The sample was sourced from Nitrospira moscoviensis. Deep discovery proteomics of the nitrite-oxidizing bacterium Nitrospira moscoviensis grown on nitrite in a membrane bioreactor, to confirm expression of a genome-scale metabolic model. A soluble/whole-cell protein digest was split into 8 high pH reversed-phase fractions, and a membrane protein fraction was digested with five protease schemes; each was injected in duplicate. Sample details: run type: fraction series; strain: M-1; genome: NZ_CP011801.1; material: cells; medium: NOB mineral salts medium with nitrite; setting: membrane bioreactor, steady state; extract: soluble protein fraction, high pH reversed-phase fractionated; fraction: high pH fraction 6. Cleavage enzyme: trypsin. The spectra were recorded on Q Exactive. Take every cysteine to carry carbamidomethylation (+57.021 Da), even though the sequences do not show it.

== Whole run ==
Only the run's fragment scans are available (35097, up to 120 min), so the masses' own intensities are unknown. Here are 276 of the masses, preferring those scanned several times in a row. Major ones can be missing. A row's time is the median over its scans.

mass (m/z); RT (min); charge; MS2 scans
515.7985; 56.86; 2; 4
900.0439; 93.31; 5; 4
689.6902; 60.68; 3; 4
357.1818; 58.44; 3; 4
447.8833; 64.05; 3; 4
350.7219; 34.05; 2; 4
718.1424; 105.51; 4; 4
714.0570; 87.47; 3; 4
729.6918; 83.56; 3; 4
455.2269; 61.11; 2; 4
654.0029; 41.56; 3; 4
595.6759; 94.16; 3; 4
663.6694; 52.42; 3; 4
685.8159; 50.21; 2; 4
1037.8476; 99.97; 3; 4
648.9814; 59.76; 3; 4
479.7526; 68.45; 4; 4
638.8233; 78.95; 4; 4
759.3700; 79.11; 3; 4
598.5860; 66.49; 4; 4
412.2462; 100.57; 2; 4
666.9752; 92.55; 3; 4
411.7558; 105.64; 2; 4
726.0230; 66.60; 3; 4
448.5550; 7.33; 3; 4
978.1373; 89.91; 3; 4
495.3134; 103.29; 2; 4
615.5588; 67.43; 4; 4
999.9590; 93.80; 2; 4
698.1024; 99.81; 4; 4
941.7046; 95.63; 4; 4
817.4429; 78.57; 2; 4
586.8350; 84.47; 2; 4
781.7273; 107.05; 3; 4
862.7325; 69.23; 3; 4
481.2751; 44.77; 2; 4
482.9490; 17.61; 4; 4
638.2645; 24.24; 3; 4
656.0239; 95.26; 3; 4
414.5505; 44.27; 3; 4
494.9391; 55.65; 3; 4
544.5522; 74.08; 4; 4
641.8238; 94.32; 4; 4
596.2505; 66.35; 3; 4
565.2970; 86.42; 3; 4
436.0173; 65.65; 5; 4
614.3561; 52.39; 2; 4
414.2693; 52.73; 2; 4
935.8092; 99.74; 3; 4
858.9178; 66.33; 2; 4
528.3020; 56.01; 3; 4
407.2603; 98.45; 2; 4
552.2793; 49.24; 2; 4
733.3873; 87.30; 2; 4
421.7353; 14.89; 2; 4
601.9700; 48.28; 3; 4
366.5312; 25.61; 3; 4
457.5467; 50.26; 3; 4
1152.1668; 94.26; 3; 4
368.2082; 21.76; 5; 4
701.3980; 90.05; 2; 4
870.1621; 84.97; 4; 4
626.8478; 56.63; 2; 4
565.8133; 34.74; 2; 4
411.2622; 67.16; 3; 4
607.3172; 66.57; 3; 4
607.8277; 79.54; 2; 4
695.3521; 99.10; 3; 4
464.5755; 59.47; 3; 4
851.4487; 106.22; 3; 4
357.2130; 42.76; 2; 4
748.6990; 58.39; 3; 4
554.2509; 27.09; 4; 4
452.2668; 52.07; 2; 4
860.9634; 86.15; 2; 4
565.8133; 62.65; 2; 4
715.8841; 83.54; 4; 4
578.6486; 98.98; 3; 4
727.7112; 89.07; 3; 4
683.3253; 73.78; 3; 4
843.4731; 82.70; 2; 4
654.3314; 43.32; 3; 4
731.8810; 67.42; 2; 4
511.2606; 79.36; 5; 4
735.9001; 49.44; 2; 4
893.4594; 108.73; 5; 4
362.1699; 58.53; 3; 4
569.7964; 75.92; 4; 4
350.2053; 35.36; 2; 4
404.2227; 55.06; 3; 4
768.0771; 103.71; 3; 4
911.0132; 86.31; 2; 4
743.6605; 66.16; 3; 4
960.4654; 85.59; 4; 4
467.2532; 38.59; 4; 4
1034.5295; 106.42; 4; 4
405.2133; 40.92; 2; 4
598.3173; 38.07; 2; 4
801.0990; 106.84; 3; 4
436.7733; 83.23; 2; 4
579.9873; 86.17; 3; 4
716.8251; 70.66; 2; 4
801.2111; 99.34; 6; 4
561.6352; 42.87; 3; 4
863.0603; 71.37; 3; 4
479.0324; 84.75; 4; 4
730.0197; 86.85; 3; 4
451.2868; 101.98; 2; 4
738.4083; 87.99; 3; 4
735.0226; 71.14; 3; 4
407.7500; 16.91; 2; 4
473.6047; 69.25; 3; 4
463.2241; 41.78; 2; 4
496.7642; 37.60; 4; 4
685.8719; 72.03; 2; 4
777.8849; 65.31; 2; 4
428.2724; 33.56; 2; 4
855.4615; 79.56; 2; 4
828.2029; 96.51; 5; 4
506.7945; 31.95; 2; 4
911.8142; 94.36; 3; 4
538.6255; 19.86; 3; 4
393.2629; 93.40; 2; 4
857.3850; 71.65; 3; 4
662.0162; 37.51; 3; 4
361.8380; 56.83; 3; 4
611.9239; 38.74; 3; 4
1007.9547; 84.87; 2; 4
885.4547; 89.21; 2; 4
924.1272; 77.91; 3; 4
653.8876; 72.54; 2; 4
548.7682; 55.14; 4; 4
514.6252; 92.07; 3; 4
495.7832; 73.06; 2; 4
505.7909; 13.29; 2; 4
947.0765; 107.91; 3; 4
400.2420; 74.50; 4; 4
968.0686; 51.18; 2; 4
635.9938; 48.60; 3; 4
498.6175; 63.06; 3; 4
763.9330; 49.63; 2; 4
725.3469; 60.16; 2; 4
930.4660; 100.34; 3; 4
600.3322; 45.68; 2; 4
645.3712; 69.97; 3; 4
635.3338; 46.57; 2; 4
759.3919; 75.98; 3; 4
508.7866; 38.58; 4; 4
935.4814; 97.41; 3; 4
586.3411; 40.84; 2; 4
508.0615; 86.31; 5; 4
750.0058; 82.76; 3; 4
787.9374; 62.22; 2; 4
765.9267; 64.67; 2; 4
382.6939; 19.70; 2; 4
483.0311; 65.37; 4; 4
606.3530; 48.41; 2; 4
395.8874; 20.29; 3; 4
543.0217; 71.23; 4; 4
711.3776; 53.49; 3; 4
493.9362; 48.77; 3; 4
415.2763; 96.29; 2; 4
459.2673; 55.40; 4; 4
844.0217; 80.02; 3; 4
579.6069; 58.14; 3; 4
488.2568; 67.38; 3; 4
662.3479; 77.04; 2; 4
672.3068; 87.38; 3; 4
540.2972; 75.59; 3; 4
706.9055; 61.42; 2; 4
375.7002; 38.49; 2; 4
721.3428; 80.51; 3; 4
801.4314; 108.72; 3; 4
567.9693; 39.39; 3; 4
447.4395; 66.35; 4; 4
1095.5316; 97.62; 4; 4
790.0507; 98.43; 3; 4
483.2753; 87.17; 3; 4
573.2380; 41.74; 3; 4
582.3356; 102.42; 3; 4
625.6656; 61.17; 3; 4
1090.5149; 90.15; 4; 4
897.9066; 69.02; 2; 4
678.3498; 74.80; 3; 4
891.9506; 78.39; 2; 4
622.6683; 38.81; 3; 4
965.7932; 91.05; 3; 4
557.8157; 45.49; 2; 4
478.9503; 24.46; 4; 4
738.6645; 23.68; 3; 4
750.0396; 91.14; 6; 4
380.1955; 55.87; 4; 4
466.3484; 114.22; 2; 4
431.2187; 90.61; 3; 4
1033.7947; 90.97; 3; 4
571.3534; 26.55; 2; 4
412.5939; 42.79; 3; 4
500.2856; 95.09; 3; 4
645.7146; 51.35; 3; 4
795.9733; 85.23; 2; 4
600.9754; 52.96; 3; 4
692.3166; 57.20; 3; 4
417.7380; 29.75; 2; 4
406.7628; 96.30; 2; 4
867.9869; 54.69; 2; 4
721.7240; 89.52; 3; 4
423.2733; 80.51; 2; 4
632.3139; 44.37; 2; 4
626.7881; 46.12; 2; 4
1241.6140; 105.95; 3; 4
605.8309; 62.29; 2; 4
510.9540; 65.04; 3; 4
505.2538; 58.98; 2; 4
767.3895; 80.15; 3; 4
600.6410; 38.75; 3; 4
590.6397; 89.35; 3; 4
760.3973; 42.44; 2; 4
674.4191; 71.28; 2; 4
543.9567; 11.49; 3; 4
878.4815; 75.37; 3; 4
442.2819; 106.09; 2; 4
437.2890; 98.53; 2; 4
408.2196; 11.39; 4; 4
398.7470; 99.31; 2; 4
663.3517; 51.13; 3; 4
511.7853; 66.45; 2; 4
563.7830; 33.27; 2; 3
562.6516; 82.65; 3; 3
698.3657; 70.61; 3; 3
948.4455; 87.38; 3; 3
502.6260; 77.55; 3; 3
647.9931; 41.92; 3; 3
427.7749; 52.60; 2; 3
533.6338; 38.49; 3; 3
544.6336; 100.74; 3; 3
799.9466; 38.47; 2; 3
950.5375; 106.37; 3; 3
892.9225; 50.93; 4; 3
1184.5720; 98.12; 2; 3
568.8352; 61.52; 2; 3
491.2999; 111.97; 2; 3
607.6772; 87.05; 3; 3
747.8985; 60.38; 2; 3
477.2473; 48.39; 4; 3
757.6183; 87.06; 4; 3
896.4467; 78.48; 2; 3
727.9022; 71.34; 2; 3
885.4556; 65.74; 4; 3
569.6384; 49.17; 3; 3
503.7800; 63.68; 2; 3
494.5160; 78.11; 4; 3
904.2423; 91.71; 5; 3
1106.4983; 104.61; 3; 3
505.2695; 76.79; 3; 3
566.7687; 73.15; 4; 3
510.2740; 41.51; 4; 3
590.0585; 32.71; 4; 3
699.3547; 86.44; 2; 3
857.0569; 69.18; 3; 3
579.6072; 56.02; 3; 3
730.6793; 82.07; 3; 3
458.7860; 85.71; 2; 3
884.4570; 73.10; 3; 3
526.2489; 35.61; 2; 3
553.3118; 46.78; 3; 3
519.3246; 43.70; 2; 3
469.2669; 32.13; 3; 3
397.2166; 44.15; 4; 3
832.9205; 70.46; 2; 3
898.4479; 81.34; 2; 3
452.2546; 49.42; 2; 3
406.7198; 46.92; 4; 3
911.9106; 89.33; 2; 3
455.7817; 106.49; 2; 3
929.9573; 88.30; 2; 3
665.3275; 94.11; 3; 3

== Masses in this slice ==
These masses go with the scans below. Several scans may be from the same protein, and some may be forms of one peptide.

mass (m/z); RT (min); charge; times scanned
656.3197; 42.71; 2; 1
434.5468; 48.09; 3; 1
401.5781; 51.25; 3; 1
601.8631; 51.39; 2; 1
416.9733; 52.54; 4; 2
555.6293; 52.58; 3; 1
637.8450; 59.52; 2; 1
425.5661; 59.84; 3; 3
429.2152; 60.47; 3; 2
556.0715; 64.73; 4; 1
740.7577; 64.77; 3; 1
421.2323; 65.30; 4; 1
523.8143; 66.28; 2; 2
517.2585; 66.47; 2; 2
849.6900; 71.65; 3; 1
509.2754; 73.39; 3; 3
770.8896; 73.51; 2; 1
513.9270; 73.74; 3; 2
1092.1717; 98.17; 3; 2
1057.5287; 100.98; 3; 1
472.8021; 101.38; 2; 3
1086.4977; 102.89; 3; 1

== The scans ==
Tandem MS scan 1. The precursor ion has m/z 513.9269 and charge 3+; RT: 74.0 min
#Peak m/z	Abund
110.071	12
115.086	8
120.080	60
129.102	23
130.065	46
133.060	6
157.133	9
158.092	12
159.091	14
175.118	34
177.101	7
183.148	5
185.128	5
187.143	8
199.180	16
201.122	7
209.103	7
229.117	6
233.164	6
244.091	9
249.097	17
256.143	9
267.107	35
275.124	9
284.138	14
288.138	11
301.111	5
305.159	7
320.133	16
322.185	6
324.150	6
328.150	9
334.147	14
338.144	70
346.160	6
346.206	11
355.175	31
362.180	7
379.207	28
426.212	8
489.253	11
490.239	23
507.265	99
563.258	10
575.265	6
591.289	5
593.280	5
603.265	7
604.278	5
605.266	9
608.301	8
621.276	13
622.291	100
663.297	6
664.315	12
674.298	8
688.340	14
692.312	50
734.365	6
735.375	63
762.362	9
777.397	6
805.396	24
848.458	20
Best match: EHAPWALLDQGFR, high
From: 3-isopropylmalate dehydratase small subunit (leuD, A0A0K2GJQ3)
Peak labels: [(622.291, "y5"), (507.265, "y4"), (338.144, "b3"), (735.375, "y6"), (120.080, "immonium F"), (692.312, "b6"), (267.107, "b2"), (175.118, "y1"), (355.175, "internal APW"), (379.207, "y3"), (805.396, "b7"), (490.239, "y4-NH3"), (848.458, "y7"), (249.097, "b2-H2O"), (320.133, "b3-H2O"), (284.138, "internal PW"), (159.091, "immonium W"), (621.276, "b5"), (158.092, "y1-NH3"), (110.071, "immonium H"), (664.315, "a6"), (489.253, "y4-H2O"), (244.091, "internal DQ"), (256.143, "internal PW-CO"), (605.266, "y5-NH3"), (157.133, "internal AL-CO"), (426.212, "internal APWA"), (674.298, "b6-H2O"), (305.159, "y2-NH3"), (362.180, "y3-NH3"), (603.265, "b5-H2O"), (209.103, "internal HA"), (201.122, "internal LD-CO"), (229.117, "internal LD"), (322.185, "y2"), (777.397, "a7"), (593.280, "a5"), (604.278, "y5-H2O"), (185.128, "internal AL"), (301.111, "internal DQG")]
Further peaks fit a co-eluting peptide: HHAPYGVFEGMTIFDAGAK, 4+, precursor 512.75. Ions: b2 275.124, b3 346.160, y4 346.206, y6 608.301, b6 663.297, b7 762.362

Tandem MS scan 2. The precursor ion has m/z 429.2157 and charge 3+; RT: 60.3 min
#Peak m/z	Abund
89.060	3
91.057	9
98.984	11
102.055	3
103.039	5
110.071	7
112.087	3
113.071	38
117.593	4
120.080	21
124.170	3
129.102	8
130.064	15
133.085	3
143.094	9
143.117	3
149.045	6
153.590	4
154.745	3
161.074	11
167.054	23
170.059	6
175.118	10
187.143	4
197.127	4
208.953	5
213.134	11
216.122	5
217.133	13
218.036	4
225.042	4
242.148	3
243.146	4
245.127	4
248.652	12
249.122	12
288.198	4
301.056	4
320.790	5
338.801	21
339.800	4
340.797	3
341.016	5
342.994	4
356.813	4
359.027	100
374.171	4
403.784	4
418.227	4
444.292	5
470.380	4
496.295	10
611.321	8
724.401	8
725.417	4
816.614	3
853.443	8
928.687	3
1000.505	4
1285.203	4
Best match: GMPFELDAHLR, high
From: D-alanine aminotransferase (dat, A0A0K2GIU1)
Peak labels: [(120.080, "immonium F"), (248.652, "y4++"), (213.134, "y3++"), (161.074, "a2"), (496.295, "y4"), (175.118, "y1"), (724.401, "y6"), (611.321, "y5"), (853.443, "y7"), (110.071, "immonium H"), (1000.505, "y8"), (288.198, "y2"), (374.171, "internal PFE"), (418.227, "y7-H2O++"), (102.055, "immonium E"), (112.087, "immonium R-NH3")]

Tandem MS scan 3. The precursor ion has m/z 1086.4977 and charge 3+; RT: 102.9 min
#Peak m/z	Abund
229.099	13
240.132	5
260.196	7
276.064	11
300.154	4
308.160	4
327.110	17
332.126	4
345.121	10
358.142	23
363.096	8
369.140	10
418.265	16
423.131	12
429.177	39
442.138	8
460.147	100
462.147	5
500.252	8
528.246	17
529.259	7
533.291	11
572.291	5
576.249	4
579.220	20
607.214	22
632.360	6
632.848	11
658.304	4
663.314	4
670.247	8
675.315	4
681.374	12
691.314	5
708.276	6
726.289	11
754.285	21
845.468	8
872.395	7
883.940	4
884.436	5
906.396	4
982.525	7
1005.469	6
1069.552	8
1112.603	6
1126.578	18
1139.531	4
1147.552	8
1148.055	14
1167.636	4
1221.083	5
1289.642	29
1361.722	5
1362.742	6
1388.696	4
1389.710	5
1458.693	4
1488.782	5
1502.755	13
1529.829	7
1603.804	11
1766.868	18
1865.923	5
Best match: [Gln->pyro-Glu]-QVPSCDFFPMEAVYTNVYGSHNVVDSAIK, high
From: UDP-glucose 4-epimerase (capD, A0A0K2GG11)
Peak labels: [(460.147, "internal PSCD"), (429.177, "internal PMEA"), (1289.642, "y12"), (358.142, "internal PME"), (607.214, "internal PSCDF"), (754.285, "internal PSCDFF"), (1766.868, "y16"), (1126.578, "y11"), (327.110, "internal PSC-H2O"), (528.246, "internal PMEAV"), (418.265, "y4"), (1148.055, "y21++ M+1"), (1502.755, "y14"), (423.131, "internal CDF"), (1603.804, "y15"), (533.291, "y5"), (345.121, "internal PSC"), (845.468, "y8"), (1069.552, "y10"), (1147.552, "y21++"), (363.096, "internal SCD"), (670.247, "b6"), (260.196, "y2"), (982.525, "y9"), (632.360, "y6"), (884.436, "y16++ M+1"), (1865.923, "y17"), (1389.710, "y13 M+1"), (1221.083, "y22++"), (1388.696, "y13"), (300.154, "internal EAV"), (883.940, "y16++"), (332.126, "internal MEA"), (308.160, "b3")]

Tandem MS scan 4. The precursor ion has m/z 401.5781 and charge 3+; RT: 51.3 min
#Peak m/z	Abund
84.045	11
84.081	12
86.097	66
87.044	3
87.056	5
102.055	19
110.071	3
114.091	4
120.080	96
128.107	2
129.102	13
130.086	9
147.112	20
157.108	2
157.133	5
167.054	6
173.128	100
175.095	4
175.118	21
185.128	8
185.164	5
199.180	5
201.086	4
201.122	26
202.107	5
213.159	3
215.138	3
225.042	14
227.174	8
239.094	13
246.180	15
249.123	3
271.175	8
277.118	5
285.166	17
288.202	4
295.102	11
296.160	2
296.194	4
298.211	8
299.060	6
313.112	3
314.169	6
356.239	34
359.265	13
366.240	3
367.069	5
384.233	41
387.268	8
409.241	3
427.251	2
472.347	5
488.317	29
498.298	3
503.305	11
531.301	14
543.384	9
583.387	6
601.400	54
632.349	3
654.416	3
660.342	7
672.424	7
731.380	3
Best match: RAGVFEAILVK, high
From: D-alanine aminotransferase (dat, A0A0K2GIU1)
Peak labels: [(120.080, "immonium F"), (86.097, "immonium L/I"), (384.233, "b4"), (356.239, "a4"), (147.112, "y1"), (102.055, "immonium E"), (285.166, "b3"), (246.180, "y2"), (531.301, "b5"), (129.102, "y1-H2O"), (359.265, "y3"), (84.081, "immonium K-NH3"), (84.045, "immonium E-H2O"), (503.305, "a5"), (130.086, "y1-NH3"), (543.384, "y5"), (298.211, "internal AIL"), (660.342, "b6"), (672.424, "y6"), (314.169, "internal EAI"), (472.347, "y4"), (654.416, "y6-H2O"), (731.380, "b7"), (632.349, "a6"), (427.251, "internal EAIL"), (296.160, "internal EAI-H2O")]

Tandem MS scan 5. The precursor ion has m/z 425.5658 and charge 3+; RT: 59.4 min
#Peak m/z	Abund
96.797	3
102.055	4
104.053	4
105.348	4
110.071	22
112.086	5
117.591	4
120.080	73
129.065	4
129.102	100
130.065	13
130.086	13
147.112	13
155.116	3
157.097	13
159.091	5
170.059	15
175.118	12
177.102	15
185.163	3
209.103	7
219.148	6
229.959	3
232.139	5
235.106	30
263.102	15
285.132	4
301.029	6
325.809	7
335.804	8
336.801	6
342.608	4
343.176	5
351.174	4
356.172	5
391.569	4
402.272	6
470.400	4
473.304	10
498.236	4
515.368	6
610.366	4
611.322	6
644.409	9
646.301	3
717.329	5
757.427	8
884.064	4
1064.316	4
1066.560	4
Best match: GVDFVFHAAALK, high
From: UDP-glucose 4-epimerase (capD, A0A0K2GG11)
Peak labels: [(129.102, "a2"), (120.080, "immonium F"), (235.106, "internal DF-CO"), (110.071, "immonium H"), (263.102, "internal DF"), (130.086, "y1-NH3"), (157.097, "b2"), (147.112, "y1"), (473.304, "y5"), (757.427, "y7"), (209.103, "internal HA"), (402.272, "y4"), (356.172, "internal FHA"), (285.132, "internal FH"), (351.174, "internal HAAA"), (610.366, "y6")]

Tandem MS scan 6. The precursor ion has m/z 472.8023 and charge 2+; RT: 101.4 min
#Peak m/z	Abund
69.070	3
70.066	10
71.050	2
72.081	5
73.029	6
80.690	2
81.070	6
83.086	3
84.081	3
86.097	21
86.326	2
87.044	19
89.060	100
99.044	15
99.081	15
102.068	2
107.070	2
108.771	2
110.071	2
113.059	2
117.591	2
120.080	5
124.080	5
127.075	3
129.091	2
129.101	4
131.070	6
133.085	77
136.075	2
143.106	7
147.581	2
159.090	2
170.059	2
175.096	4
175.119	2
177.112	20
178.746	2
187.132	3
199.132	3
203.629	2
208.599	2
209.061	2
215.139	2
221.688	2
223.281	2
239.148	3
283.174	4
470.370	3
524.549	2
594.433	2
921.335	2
Best match: no confident match

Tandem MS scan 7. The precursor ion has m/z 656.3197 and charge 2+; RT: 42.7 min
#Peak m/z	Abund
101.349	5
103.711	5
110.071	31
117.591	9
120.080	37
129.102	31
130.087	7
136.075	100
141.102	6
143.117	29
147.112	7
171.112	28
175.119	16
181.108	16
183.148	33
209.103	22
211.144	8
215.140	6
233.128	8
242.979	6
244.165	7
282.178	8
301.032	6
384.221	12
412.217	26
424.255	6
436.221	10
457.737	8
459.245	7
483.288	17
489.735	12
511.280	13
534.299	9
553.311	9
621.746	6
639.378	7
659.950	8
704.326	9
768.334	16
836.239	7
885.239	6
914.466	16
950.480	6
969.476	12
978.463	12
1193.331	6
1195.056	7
Best match: AVYPINAM[Oxidation]GMTK, fairly high
From: UDP-glucose 4-epimerase (capD, A0A0K2GG11)
Peak labels: [(136.075, "immonium Y"), (129.102, "y1-H2O"), (143.117, "a2"), (171.112, "b2"), (914.466, "y9-CH4SO"), (768.334, "y7"), (489.735, "y9++"), (978.463, "y9"), (436.221, "y4"), (457.737, "y9-CH4SO++"), (130.087, "y1-NH3"), (147.112, "y1")]

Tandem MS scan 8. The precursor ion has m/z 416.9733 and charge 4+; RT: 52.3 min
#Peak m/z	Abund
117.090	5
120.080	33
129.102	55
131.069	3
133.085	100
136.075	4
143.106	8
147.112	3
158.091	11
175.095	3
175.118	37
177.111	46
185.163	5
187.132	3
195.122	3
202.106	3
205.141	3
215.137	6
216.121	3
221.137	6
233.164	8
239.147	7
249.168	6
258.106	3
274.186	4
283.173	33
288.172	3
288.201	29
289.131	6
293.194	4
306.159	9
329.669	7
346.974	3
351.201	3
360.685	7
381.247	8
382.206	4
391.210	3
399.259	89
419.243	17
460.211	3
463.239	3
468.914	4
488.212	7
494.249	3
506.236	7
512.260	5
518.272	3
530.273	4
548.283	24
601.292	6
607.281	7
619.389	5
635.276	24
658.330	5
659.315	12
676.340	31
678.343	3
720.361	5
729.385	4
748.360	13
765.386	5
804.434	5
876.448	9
Best match: IFSRDELKQELMR, high
From: UDP-glucose 4-epimerase (capD, A0A0K2GG11)
Peak labels: [(175.118, "y1"), (120.080, "immonium F"), (676.340, "y5"), (548.283, "y4"), (419.243, "y3"), (748.360, "b6"), (659.315, "y5-NH3"), (158.091, "y1-NH3"), (306.159, "y2"), (233.164, "a2"), (329.669, "y5-H2O++"), (506.236, "internal FSRD"), (289.131, "y2-NH3"), (804.434, "y6"), (720.361, "a6"), (658.330, "y5-H2O"), (530.273, "y4-H2O"), (468.914, "y11+++"), (391.210, "internal FSR")]

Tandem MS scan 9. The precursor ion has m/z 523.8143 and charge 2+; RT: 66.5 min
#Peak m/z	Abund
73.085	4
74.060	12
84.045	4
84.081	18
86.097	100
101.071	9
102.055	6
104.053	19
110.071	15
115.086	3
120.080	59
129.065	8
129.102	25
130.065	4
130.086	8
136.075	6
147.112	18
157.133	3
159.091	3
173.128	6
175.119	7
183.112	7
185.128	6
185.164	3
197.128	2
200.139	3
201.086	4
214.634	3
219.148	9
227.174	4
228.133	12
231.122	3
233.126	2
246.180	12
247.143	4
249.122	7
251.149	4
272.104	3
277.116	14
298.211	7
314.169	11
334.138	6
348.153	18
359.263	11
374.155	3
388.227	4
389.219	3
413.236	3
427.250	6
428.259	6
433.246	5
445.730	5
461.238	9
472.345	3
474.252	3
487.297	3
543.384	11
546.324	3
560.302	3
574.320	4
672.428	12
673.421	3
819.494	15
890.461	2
Relative to scan 4, this peptide measures about 156.10 Da lighter. The peaks in common include that scan's y1, y2, y3, y4, y5 and y6. Shifted by that mass: that scan's b3 to 129.065 (b2 here), b4 to 228.133 (b3 here).
Best match: AGVFEAILVK, high
From: D-alanine aminotransferase (dat, A0A0K2GIU1)
Peak labels: [(86.097, "immonium L/I"), (120.080, "immonium F"), (129.102, "y1-H2O"), (147.112, "y1"), (348.153, "internal FEA"), (84.081, "immonium K-NH3"), (819.494, "y7"), (277.116, "internal FE"), (228.133, "b3"), (672.428, "y6"), (246.180, "y2"), (314.169, "internal EAI"), (359.263, "y3"), (543.384, "y5"), (461.238, "internal FEAI"), (101.071, "a2"), (219.148, "internal VF-CO"), (129.065, "b2"), (130.086, "y1-NH3"), (298.211, "internal AIL"), (249.122, "internal FE-CO"), (427.250, "internal EAIL"), (185.128, "internal AI"), (102.055, "immonium E"), (201.086, "internal EA"), (84.045, "immonium E-H2O"), (247.143, "internal VF"), (227.174, "internal IL"), (157.133, "internal AI-CO"), (472.345, "y4"), (200.139, "a3")]

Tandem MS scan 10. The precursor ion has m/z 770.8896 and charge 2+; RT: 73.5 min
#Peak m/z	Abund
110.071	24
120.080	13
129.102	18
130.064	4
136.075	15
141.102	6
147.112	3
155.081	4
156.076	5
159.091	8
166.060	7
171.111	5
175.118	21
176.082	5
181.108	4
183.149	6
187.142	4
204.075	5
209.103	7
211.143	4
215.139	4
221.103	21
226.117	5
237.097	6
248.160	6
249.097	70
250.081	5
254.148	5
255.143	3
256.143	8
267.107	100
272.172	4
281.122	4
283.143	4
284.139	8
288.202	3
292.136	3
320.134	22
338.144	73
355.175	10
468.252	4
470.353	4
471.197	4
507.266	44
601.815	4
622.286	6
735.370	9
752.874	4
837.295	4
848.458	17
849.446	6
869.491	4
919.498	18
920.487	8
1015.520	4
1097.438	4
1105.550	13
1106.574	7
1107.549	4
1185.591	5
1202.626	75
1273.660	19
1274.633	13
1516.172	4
Best match: EHAPWALLDQGFR via the M+1 peak, high
From: 3-isopropylmalate dehydratase small subunit (leuD, A0A0K2GJQ3)
Peak labels: [(267.107, "b2"), (1202.626, "y10"), (338.144, "b3"), (249.097, "b2-H2O"), (507.266, "y4"), (110.071, "immonium H"), (320.134, "b3-H2O"), (175.118, "y1"), (1273.660, "y11"), (919.498, "y8"), (848.458, "y7"), (120.080, "immonium F"), (355.175, "internal APW"), (735.370, "y6"), (284.139, "internal PW"), (159.091, "immonium W"), (256.143, "internal PW-CO"), (209.103, "internal HA"), (622.286, "y5"), (1185.591, "y10-NH3"), (181.108, "internal HA-CO"), (601.815, "y10++")]

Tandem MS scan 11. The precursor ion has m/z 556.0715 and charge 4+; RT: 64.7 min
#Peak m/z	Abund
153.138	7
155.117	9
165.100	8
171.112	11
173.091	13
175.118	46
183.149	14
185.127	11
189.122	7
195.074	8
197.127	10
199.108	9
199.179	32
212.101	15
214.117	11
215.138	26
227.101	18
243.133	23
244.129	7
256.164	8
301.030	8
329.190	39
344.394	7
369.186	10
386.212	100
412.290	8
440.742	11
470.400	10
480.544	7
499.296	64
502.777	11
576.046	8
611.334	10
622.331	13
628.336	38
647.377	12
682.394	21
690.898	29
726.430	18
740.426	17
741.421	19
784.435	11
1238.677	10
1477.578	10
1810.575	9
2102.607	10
Best match: KIVALAEVRPTDSVLEIGPGR via the M+1 peak, fairly high
From: Ribosomal RNA small subunit methyltransferase A (rsmA, A0A0K2G7J8)
Peak labels: [(386.212, "y4"), (499.296, "y5"), (175.118, "y1"), (329.190, "y3"), (628.336, "y6"), (690.898, "b13++"), (215.138, "internal LE-CO"), (243.133, "internal LE"), (741.421, "y7"), (740.426, "b14++"), (212.101, "internal GPG"), (647.377, "b12++"), (185.127, "internal AL"), (171.112, "internal VA"), (369.186, "y4-NH3"), (199.108, "internal PT"), (256.164, "internal ALA"), (165.100, "y3++"), (412.290, "b4")]

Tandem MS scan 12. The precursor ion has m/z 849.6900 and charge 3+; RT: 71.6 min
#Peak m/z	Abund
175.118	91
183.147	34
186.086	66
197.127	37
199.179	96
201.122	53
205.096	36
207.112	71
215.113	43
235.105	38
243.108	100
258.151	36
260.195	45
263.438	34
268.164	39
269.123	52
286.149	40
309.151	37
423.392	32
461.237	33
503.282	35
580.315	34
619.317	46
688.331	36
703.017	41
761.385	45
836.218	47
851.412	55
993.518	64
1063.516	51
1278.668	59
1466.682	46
Best match: unassigned

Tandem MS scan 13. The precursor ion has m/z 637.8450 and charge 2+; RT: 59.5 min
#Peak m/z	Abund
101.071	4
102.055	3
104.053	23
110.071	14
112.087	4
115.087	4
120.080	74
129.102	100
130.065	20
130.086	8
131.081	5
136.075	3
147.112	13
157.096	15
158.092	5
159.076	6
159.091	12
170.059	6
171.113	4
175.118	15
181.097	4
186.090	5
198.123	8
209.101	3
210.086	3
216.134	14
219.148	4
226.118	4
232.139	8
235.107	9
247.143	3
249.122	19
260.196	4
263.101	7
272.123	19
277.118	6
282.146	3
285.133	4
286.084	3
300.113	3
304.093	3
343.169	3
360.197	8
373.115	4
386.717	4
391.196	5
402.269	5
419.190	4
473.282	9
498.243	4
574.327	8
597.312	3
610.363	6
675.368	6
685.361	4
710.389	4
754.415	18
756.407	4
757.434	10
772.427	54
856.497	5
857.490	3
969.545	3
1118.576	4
The same neutral mass as scan 5, in a different charge state and at about the same time. Recurring here: scan 5's b2, y1, y4, y6 and y7.
Best match: GVDFVFHAAALK, high
From: UDP-glucose 4-epimerase (capD, A0A0K2GG11)
Peak labels: [(129.102, "a2"), (120.080, "immonium F"), (272.123, "b3"), (157.096, "b2"), (110.071, "immonium H"), (147.112, "y1"), (757.434, "y7"), (235.107, "internal DF-CO"), (130.086, "y1-NH3"), (263.101, "internal DF"), (610.363, "y6"), (856.497, "y8"), (402.269, "y4"), (391.196, "a4"), (219.148, "internal FV-CO"), (260.196, "y2"), (285.133, "internal FH"), (419.190, "b4"), (247.143, "internal FV"), (209.101, "internal HA")]

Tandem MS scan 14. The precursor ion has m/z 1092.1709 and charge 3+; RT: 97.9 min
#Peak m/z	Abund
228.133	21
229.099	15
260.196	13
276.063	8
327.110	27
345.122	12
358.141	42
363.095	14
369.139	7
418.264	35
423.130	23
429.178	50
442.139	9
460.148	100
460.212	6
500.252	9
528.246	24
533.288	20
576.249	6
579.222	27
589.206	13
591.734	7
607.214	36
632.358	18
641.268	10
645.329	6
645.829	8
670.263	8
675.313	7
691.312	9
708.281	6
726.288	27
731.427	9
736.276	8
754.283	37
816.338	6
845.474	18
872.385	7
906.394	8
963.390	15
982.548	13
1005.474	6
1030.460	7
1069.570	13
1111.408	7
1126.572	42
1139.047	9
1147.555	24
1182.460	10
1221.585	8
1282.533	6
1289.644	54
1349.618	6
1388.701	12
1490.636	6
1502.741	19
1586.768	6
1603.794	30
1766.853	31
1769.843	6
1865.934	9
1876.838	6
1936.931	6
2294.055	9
Compared with scan 3, this peptide measures about 17.02 Da heavier. Recurring here: that scan's y11, y12, y13, y14, y15, y16, y17 and y21++.
Best match: QVPSCDFFPMEAVYTNVYGSHNVVDSAIK, high
From: UDP-glucose 4-epimerase (capD, A0A0K2GG11)
Peak labels: [(460.148, "internal PSCD"), (1289.644, "y12"), (429.178, "internal PMEA"), (358.141, "internal PME"), (1126.572, "y11"), (754.283, "internal PSCDFF"), (607.214, "internal PSCDF"), (418.264, "y4"), (1766.853, "y16"), (1603.794, "y15"), (327.110, "internal PSC-H2O"), (528.246, "internal PMEAV"), (1147.555, "y21++"), (423.130, "internal CDF"), (228.133, "b2"), (533.288, "y5"), (1502.741, "y14"), (845.474, "y8"), (632.358, "y6"), (229.099, "internal PM"), (963.390, "b8-H2O"), (363.095, "internal SCD"), (982.548, "y9"), (1069.570, "y10"), (260.196, "y2"), (345.122, "internal PSC"), (1388.701, "y13"), (1139.047, "y21-NH3++"), (1865.934, "y17"), (691.312, "internal PMEAVY"), (731.427, "y7"), (276.063, "internal CD"), (670.263, "b6-NH3"), (645.829, "y12++ M+1"), (816.338, "b7-H2O"), (1490.636, "b13-H2O"), (645.329, "y12++"), (1586.768, "y15-NH3")]

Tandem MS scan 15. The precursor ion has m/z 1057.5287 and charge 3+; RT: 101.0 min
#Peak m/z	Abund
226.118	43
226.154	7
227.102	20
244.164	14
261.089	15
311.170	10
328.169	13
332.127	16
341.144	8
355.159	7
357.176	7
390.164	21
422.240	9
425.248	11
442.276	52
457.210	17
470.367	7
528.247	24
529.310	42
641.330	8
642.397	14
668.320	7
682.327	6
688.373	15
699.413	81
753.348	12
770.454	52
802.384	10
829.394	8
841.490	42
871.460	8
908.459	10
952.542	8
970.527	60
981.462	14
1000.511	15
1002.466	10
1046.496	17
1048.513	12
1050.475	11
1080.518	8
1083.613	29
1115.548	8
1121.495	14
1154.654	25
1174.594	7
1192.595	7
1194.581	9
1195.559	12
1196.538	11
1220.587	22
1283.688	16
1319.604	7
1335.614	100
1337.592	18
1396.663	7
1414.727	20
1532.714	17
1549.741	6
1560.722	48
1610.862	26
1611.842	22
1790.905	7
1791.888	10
Best match: TLANSLRDEGYDPQPVMEAIEAAGLSPAVR, high
From: Ribosomal RNA small subunit methyltransferase A (rsmA, A0A0K2G7J8)
Peak labels: [(1335.614, "b12"), (699.413, "y7"), (970.527, "y10"), (770.454, "y8"), (442.276, "y4"), (1560.722, "b14"), (226.118, "internal PQ"), (841.490, "y9"), (529.310, "y5"), (1083.613, "y11"), (1610.862, "y16"), (1154.654, "y12"), (528.247, "internal PVMEA"), (1220.587, "b11"), (1414.727, "y14"), (457.210, "internal PVME"), (332.127, "internal MEA"), (1283.688, "y13"), (261.089, "internal ME"), (1000.511, "b9"), (642.397, "y6"), (328.169, "internal PVM"), (1048.513, "y20-H2O++"), (425.248, "y4-NH3"), (422.240, "internal PQPV"), (341.144, "internal DPQ"), (641.330, "internal PVMEAI"), (871.460, "b8"), (829.394, "b15++"), (668.320, "b12++"), (1192.595, "a11")]

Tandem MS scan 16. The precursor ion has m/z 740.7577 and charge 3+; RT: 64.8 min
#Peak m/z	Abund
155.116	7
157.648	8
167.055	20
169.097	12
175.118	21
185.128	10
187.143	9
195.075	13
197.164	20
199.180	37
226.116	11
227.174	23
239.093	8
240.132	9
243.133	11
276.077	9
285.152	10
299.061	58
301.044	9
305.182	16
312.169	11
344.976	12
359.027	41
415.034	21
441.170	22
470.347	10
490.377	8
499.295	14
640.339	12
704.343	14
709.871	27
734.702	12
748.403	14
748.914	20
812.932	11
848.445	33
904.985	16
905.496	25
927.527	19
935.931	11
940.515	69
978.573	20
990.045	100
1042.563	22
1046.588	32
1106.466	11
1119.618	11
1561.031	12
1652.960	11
Best match: KIVALAEVRPTDSVLEIGPGR, high
From: Ribosomal RNA small subunit methyltransferase A (rsmA, A0A0K2G7J8)
Peak labels: [(990.045, "y19++"), (940.515, "y18++"), (848.445, "y16++"), (1046.588, "y20++"), (1042.563, "y10"), (175.118, "y1"), (927.527, "y9"), (904.985, "y17++"), (748.403, "y14++"), (499.295, "y5"), (812.932, "y15++"), (312.169, "y3-NH3")]

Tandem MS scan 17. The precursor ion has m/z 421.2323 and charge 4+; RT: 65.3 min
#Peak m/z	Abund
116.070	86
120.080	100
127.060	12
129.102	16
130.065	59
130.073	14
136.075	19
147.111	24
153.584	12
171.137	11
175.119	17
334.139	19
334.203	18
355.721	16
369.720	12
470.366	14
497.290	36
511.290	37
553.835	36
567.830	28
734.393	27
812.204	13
Best match: RRKPEAPWLFADVP, fairly high
From: 3-isopropylmalate dehydratase small subunit (leuD, A0A0K2GJQ3)
Peak labels: [(120.080, "immonium F"), (116.070, "y1"), (511.290, "b8++"), (567.830, "b9++"), (734.393, "b12++"), (334.139, "internal FAD"), (334.203, "b5++"), (369.720, "b6++")]

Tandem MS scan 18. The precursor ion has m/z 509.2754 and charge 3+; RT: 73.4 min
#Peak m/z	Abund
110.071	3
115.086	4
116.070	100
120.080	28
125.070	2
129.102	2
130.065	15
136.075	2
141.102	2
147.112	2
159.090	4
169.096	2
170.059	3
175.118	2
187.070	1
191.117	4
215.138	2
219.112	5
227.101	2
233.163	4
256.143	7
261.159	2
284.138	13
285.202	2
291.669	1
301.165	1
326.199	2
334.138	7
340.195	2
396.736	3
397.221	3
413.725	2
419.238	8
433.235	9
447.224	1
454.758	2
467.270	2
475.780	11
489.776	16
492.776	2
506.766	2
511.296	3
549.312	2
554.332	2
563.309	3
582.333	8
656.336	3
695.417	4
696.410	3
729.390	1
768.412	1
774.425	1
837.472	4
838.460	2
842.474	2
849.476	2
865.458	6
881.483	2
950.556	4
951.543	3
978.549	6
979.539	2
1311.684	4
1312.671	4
Relative to scan 17, this peptide measures about 156.10 Da lighter. Shared peaks include scan 17's y1. Moved by the same mass, divided by the ion's charge: scan 17's b6++ to 291.669 (b5++ here), b8++ to 433.235 (b7++ here), b9++ to 489.776 (b8++ here), b12++ to 656.336 (b11++ here).
Best match: RKPEAPWLFADVP, high
From: 3-isopropylmalate dehydratase small subunit (leuD, A0A0K2GJQ3)
Peak labels: [(116.070, "y1"), (120.080, "immonium F"), (489.776, "b8++"), (284.138, "internal PW"), (433.235, "b7++"), (582.333, "b5"), (256.143, "internal PW-CO"), (334.138, "internal FAD"), (865.458, "b7"), (978.549, "b8"), (219.112, "internal FA"), (1311.684, "b11"), (233.163, "internal LF-CO"), (159.090, "immonium W"), (950.556, "a8"), (191.117, "internal FA-CO"), (837.472, "a7"), (397.221, "internal PWL"), (563.309, "b9++"), (511.296, "b4"), (656.336, "b11++"), (261.159, "internal LF"), (340.195, "b6++"), (215.138, "y2"), (227.101, "internal PE"), (141.102, "internal AP-CO"), (285.202, "b2"), (169.096, "internal AP"), (291.669, "b5++"), (447.224, "internal LFAD"), (187.070, "internal AD")]

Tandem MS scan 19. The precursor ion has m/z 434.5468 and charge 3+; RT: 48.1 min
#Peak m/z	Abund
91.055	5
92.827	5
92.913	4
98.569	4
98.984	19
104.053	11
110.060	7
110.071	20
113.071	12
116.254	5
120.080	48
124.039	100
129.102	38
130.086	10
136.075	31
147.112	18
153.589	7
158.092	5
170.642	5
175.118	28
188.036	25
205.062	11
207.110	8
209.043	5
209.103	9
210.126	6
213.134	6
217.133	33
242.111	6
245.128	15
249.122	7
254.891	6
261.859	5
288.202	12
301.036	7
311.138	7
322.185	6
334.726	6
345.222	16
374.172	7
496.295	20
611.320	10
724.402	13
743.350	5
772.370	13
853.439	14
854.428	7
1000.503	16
Against scan 2, this peptide measures about 15.99 Da heavier. Shared peaks include scan 2's y1, y2, y3++, y4, y5, y6, y7 and y8.
Best match: GM[Oxidation]PFELDAHLR, high
From: D-alanine aminotransferase (dat, A0A0K2GIU1)
Peak labels: [(120.080, "immonium F"), (175.118, "y1"), (496.295, "y4"), (110.071, "immonium H"), (1000.503, "y8"), (853.439, "y7"), (724.402, "y6"), (288.202, "y2"), (205.062, "b2"), (104.053, "immonium M"), (611.320, "y5"), (213.134, "y3++"), (322.185, "internal AHL"), (158.092, "y1-NH3")]

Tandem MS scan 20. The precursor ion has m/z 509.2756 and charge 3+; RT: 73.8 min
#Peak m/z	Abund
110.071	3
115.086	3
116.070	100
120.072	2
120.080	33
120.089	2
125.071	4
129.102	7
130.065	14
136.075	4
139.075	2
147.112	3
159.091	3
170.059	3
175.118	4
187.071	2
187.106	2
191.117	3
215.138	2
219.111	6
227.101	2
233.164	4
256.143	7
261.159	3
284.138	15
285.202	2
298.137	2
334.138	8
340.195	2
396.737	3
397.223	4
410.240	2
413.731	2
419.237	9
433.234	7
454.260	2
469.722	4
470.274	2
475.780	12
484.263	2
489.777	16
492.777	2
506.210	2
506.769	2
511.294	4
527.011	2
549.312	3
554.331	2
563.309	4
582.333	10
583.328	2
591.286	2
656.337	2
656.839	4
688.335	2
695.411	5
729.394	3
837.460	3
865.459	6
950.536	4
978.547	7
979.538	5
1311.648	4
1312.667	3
The same precursor as scan 18 and at about the same time. Shared peaks include scan 18's b7, b7++, b8, b8++, b9++, b11++, y1 and y2.
Best match: RKPEAPWLFADVP, high
From: 3-isopropylmalate dehydratase small subunit (leuD, A0A0K2GJQ3)
Peak labels: [(116.070, "y1"), (120.080, "immonium F"), (489.777, "b8++"), (284.138, "internal PW"), (582.333, "b5"), (334.138, "internal FAD"), (256.143, "internal PW-CO"), (433.234, "b7++"), (978.547, "b8"), (219.111, "internal FA"), (865.459, "b7"), (233.164, "internal LF-CO"), (563.309, "b9++"), (397.223, "internal PWL"), (511.294, "b4"), (261.159, "internal LF"), (191.117, "internal FA-CO"), (159.091, "immonium W"), (340.195, "b6++"), (285.202, "b2"), (215.138, "y2"), (656.337, "b11++"), (227.101, "internal PE"), (298.137, "internal PEA"), (187.071, "internal AD")]

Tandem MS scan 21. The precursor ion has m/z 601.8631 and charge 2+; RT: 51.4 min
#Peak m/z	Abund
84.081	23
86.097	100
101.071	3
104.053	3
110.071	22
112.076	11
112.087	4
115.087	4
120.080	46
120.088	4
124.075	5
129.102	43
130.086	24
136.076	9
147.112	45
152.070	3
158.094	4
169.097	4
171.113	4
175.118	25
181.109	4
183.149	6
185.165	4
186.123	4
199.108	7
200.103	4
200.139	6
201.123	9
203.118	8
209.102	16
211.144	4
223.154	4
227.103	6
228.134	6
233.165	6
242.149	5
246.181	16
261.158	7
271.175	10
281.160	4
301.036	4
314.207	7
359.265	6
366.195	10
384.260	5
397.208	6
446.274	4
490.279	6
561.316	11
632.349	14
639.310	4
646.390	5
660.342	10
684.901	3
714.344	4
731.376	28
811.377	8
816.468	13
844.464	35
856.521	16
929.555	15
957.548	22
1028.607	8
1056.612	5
Same neutral mass as scan 4, at another charge and at about the same time. Shared peaks include that scan's b6, b7, y1, y2 and y3.
Best match: RAGVFEAILVK, high
From: D-alanine aminotransferase (dat, A0A0K2GIU1)
Peak labels: [(86.097, "immonium L/I"), (120.080, "immonium F"), (147.112, "y1"), (129.102, "y1-H2O"), (844.464, "b8"), (731.376, "b7"), (130.086, "y1-NH3"), (84.081, "immonium K-NH3"), (957.548, "b9"), (246.181, "y2"), (929.555, "a9"), (632.349, "a6"), (816.468, "a8"), (660.342, "b6"), (366.195, "b7++"), (1028.607, "y10-H2O"), (359.265, "y3"), (228.134, "internal AGV"), (1056.612, "b10"), (112.087, "immonium R-NH3"), (714.344, "b7-NH3")]

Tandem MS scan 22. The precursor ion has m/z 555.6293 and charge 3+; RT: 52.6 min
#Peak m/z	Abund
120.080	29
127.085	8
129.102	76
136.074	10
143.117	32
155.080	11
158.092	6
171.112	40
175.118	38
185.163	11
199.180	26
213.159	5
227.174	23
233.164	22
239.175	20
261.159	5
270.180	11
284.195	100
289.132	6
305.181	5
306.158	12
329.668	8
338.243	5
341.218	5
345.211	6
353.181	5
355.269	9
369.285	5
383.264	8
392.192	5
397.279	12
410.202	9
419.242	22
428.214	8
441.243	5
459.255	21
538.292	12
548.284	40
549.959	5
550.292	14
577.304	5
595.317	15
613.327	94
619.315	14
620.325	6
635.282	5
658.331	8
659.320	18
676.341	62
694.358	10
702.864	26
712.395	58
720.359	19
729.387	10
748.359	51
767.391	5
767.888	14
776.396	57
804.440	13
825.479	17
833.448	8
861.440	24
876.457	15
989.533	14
Same neutral mass as scan 8, at another charge and at about the same time. Shared peaks include that scan's b6, y1, y2, y3, y4, y5 and y6.
Best match: IFSRDELKQELMR, high
From: UDP-glucose 4-epimerase (capD, A0A0K2GG11)
Peak labels: [(676.341, "y5"), (776.396, "y12++"), (748.359, "b6"), (548.284, "y4"), (175.118, "y1"), (120.080, "immonium F"), (702.864, "y11++"), (861.440, "b7"), (233.164, "a2"), (419.242, "y3"), (659.320, "y5-NH3"), (767.888, "y12-NH3++"), (550.292, "b9-H2O++"), (989.533, "b8"), (619.315, "b5"), (804.440, "y6"), (306.158, "y2"), (658.331, "y5-H2O"), (329.668, "y5-H2O++"), (833.448, "a7"), (158.092, "y1-NH3"), (289.132, "y2-NH3"), (767.391, "y12-H2O++"), (261.159, "b2")]
Further peaks fit a co-eluting peptide: GILLVGPPGTGK, 2+, precursor 554.84. Ions: b2 171.112, b3 284.195, y3 305.181, b4 397.279, y5 459.255, y7 613.327, y8 712.395, y9 825.479

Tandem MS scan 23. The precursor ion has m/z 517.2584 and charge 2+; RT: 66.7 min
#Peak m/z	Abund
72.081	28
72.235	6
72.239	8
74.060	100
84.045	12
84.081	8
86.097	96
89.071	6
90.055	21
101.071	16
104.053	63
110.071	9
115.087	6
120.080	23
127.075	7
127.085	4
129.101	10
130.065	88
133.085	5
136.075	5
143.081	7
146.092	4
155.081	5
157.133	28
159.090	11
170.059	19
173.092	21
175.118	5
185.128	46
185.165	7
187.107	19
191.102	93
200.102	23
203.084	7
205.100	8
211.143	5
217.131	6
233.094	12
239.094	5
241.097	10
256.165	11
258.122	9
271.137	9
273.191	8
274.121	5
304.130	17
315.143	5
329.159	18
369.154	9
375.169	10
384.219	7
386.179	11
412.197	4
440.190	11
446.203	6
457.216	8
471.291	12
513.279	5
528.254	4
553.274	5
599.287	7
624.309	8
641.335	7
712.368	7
Best match: LAAQWAAMTA, high
From: D-alanine aminotransferase (dat, A0A0K2GIU1)
Peak labels: [(74.060, "immonium T"), (86.097, "immonium L/I"), (191.102, "y2"), (104.053, "immonium M"), (185.128, "b2"), (157.133, "a2"), (200.102, "internal AQ"), (90.055, "y1"), (173.092, "y2-H2O"), (329.159, "internal WAA"), (304.130, "y3-H2O"), (101.071, "immonium Q"), (233.094, "internal MT"), (84.045, "immonium Q-NH3"), (159.090, "immonium W"), (256.165, "b3"), (386.179, "internal AQW"), (375.169, "y4-H2O"), (271.137, "internal AAQ"), (258.122, "internal WA"), (205.100, "internal MT-CO"), (457.216, "internal AAQW"), (624.309, "b6-NH3"), (384.219, "b4"), (712.368, "b7"), (203.084, "internal AM"), (641.335, "b6"), (143.081, "internal AA"), (115.087, "internal AA-CO"), (446.203, "y5-H2O"), (553.274, "b5-NH3"), (315.143, "internal QW"), (274.121, "internal AAM")]

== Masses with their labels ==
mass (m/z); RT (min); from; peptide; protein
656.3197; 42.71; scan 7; AVYPINAM[Oxidation]GMTK; capD
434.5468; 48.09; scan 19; GM[Oxidation]PFELDAHLR; dat
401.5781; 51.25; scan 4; RAGVFEAILVK; dat
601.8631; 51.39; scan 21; RAGVFEAILVK; dat
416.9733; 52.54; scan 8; IFSRDELKQELMR; capD
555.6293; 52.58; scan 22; IFSRDELKQELMR; capD
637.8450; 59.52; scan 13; GVDFVFHAAALK; capD
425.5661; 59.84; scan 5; GVDFVFHAAALK; capD
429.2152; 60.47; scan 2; GMPFELDAHLR; dat
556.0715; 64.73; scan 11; KIVALAEVRPTDSVLEIGPGR via the M+1 peak; rsmA
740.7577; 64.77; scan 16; KIVALAEVRPTDSVLEIGPGR; rsmA
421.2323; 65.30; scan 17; RRKPEAPWLFADVP; leuD
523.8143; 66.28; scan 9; AGVFEAILVK; dat
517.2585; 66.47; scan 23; LAAQWAAMTA; dat
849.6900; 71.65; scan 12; not assigned; -
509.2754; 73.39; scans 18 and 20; RKPEAPWLFADVP; leuD
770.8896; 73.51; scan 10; EHAPWALLDQGFR via the M+1 peak; leuD
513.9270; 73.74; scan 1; EHAPWALLDQGFR; leuD
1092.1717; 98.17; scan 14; QVPSCDFFPMEAVYTNVYGSHNVVDSAIK; capD
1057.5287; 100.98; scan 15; TLANSLRDEGYDPQPVMEAIEAAGLSPAVR; rsmA
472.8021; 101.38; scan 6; likely a PEG-type polymer or detergent, one of a series with steps of C2H4O; -
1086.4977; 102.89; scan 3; [Gln->pyro-Glu]-QVPSCDFFPMEAVYTNVYGSHNVVDSAIK; capD

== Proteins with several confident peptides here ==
- Scans 1, 10, 17, 18 and 20: 3 peptides of 3-isopropylmalate dehydratase small subunit (leuD, A0A0K2GJQ3). These scans cover residues 84-96 and 192-205 of its 205 residues.
- Scans 2, 4, 9, 19, 21 and 23: 4 peptides of D-alanine aminotransferase (dat, A0A0K2GIU1). These scans cover residues 50-60, 172-182 and 279-288 of its 288 residues.
- Scans 3, 5, 7, 8, 13, 14 and 22: 4 peptides of UDP-glucose 4-epimerase (capD, A0A0K2GG11). These scans cover residues 37-49, 76-116 and 130-141 of its 341 residues.
- Scans 11, 15 and 16: 2 peptides of Ribosomal RNA small subunit methyltransferase A (rsmA, A0A0K2G7J8). These scans cover residues 26-46 and 218-247 of its 265 residues.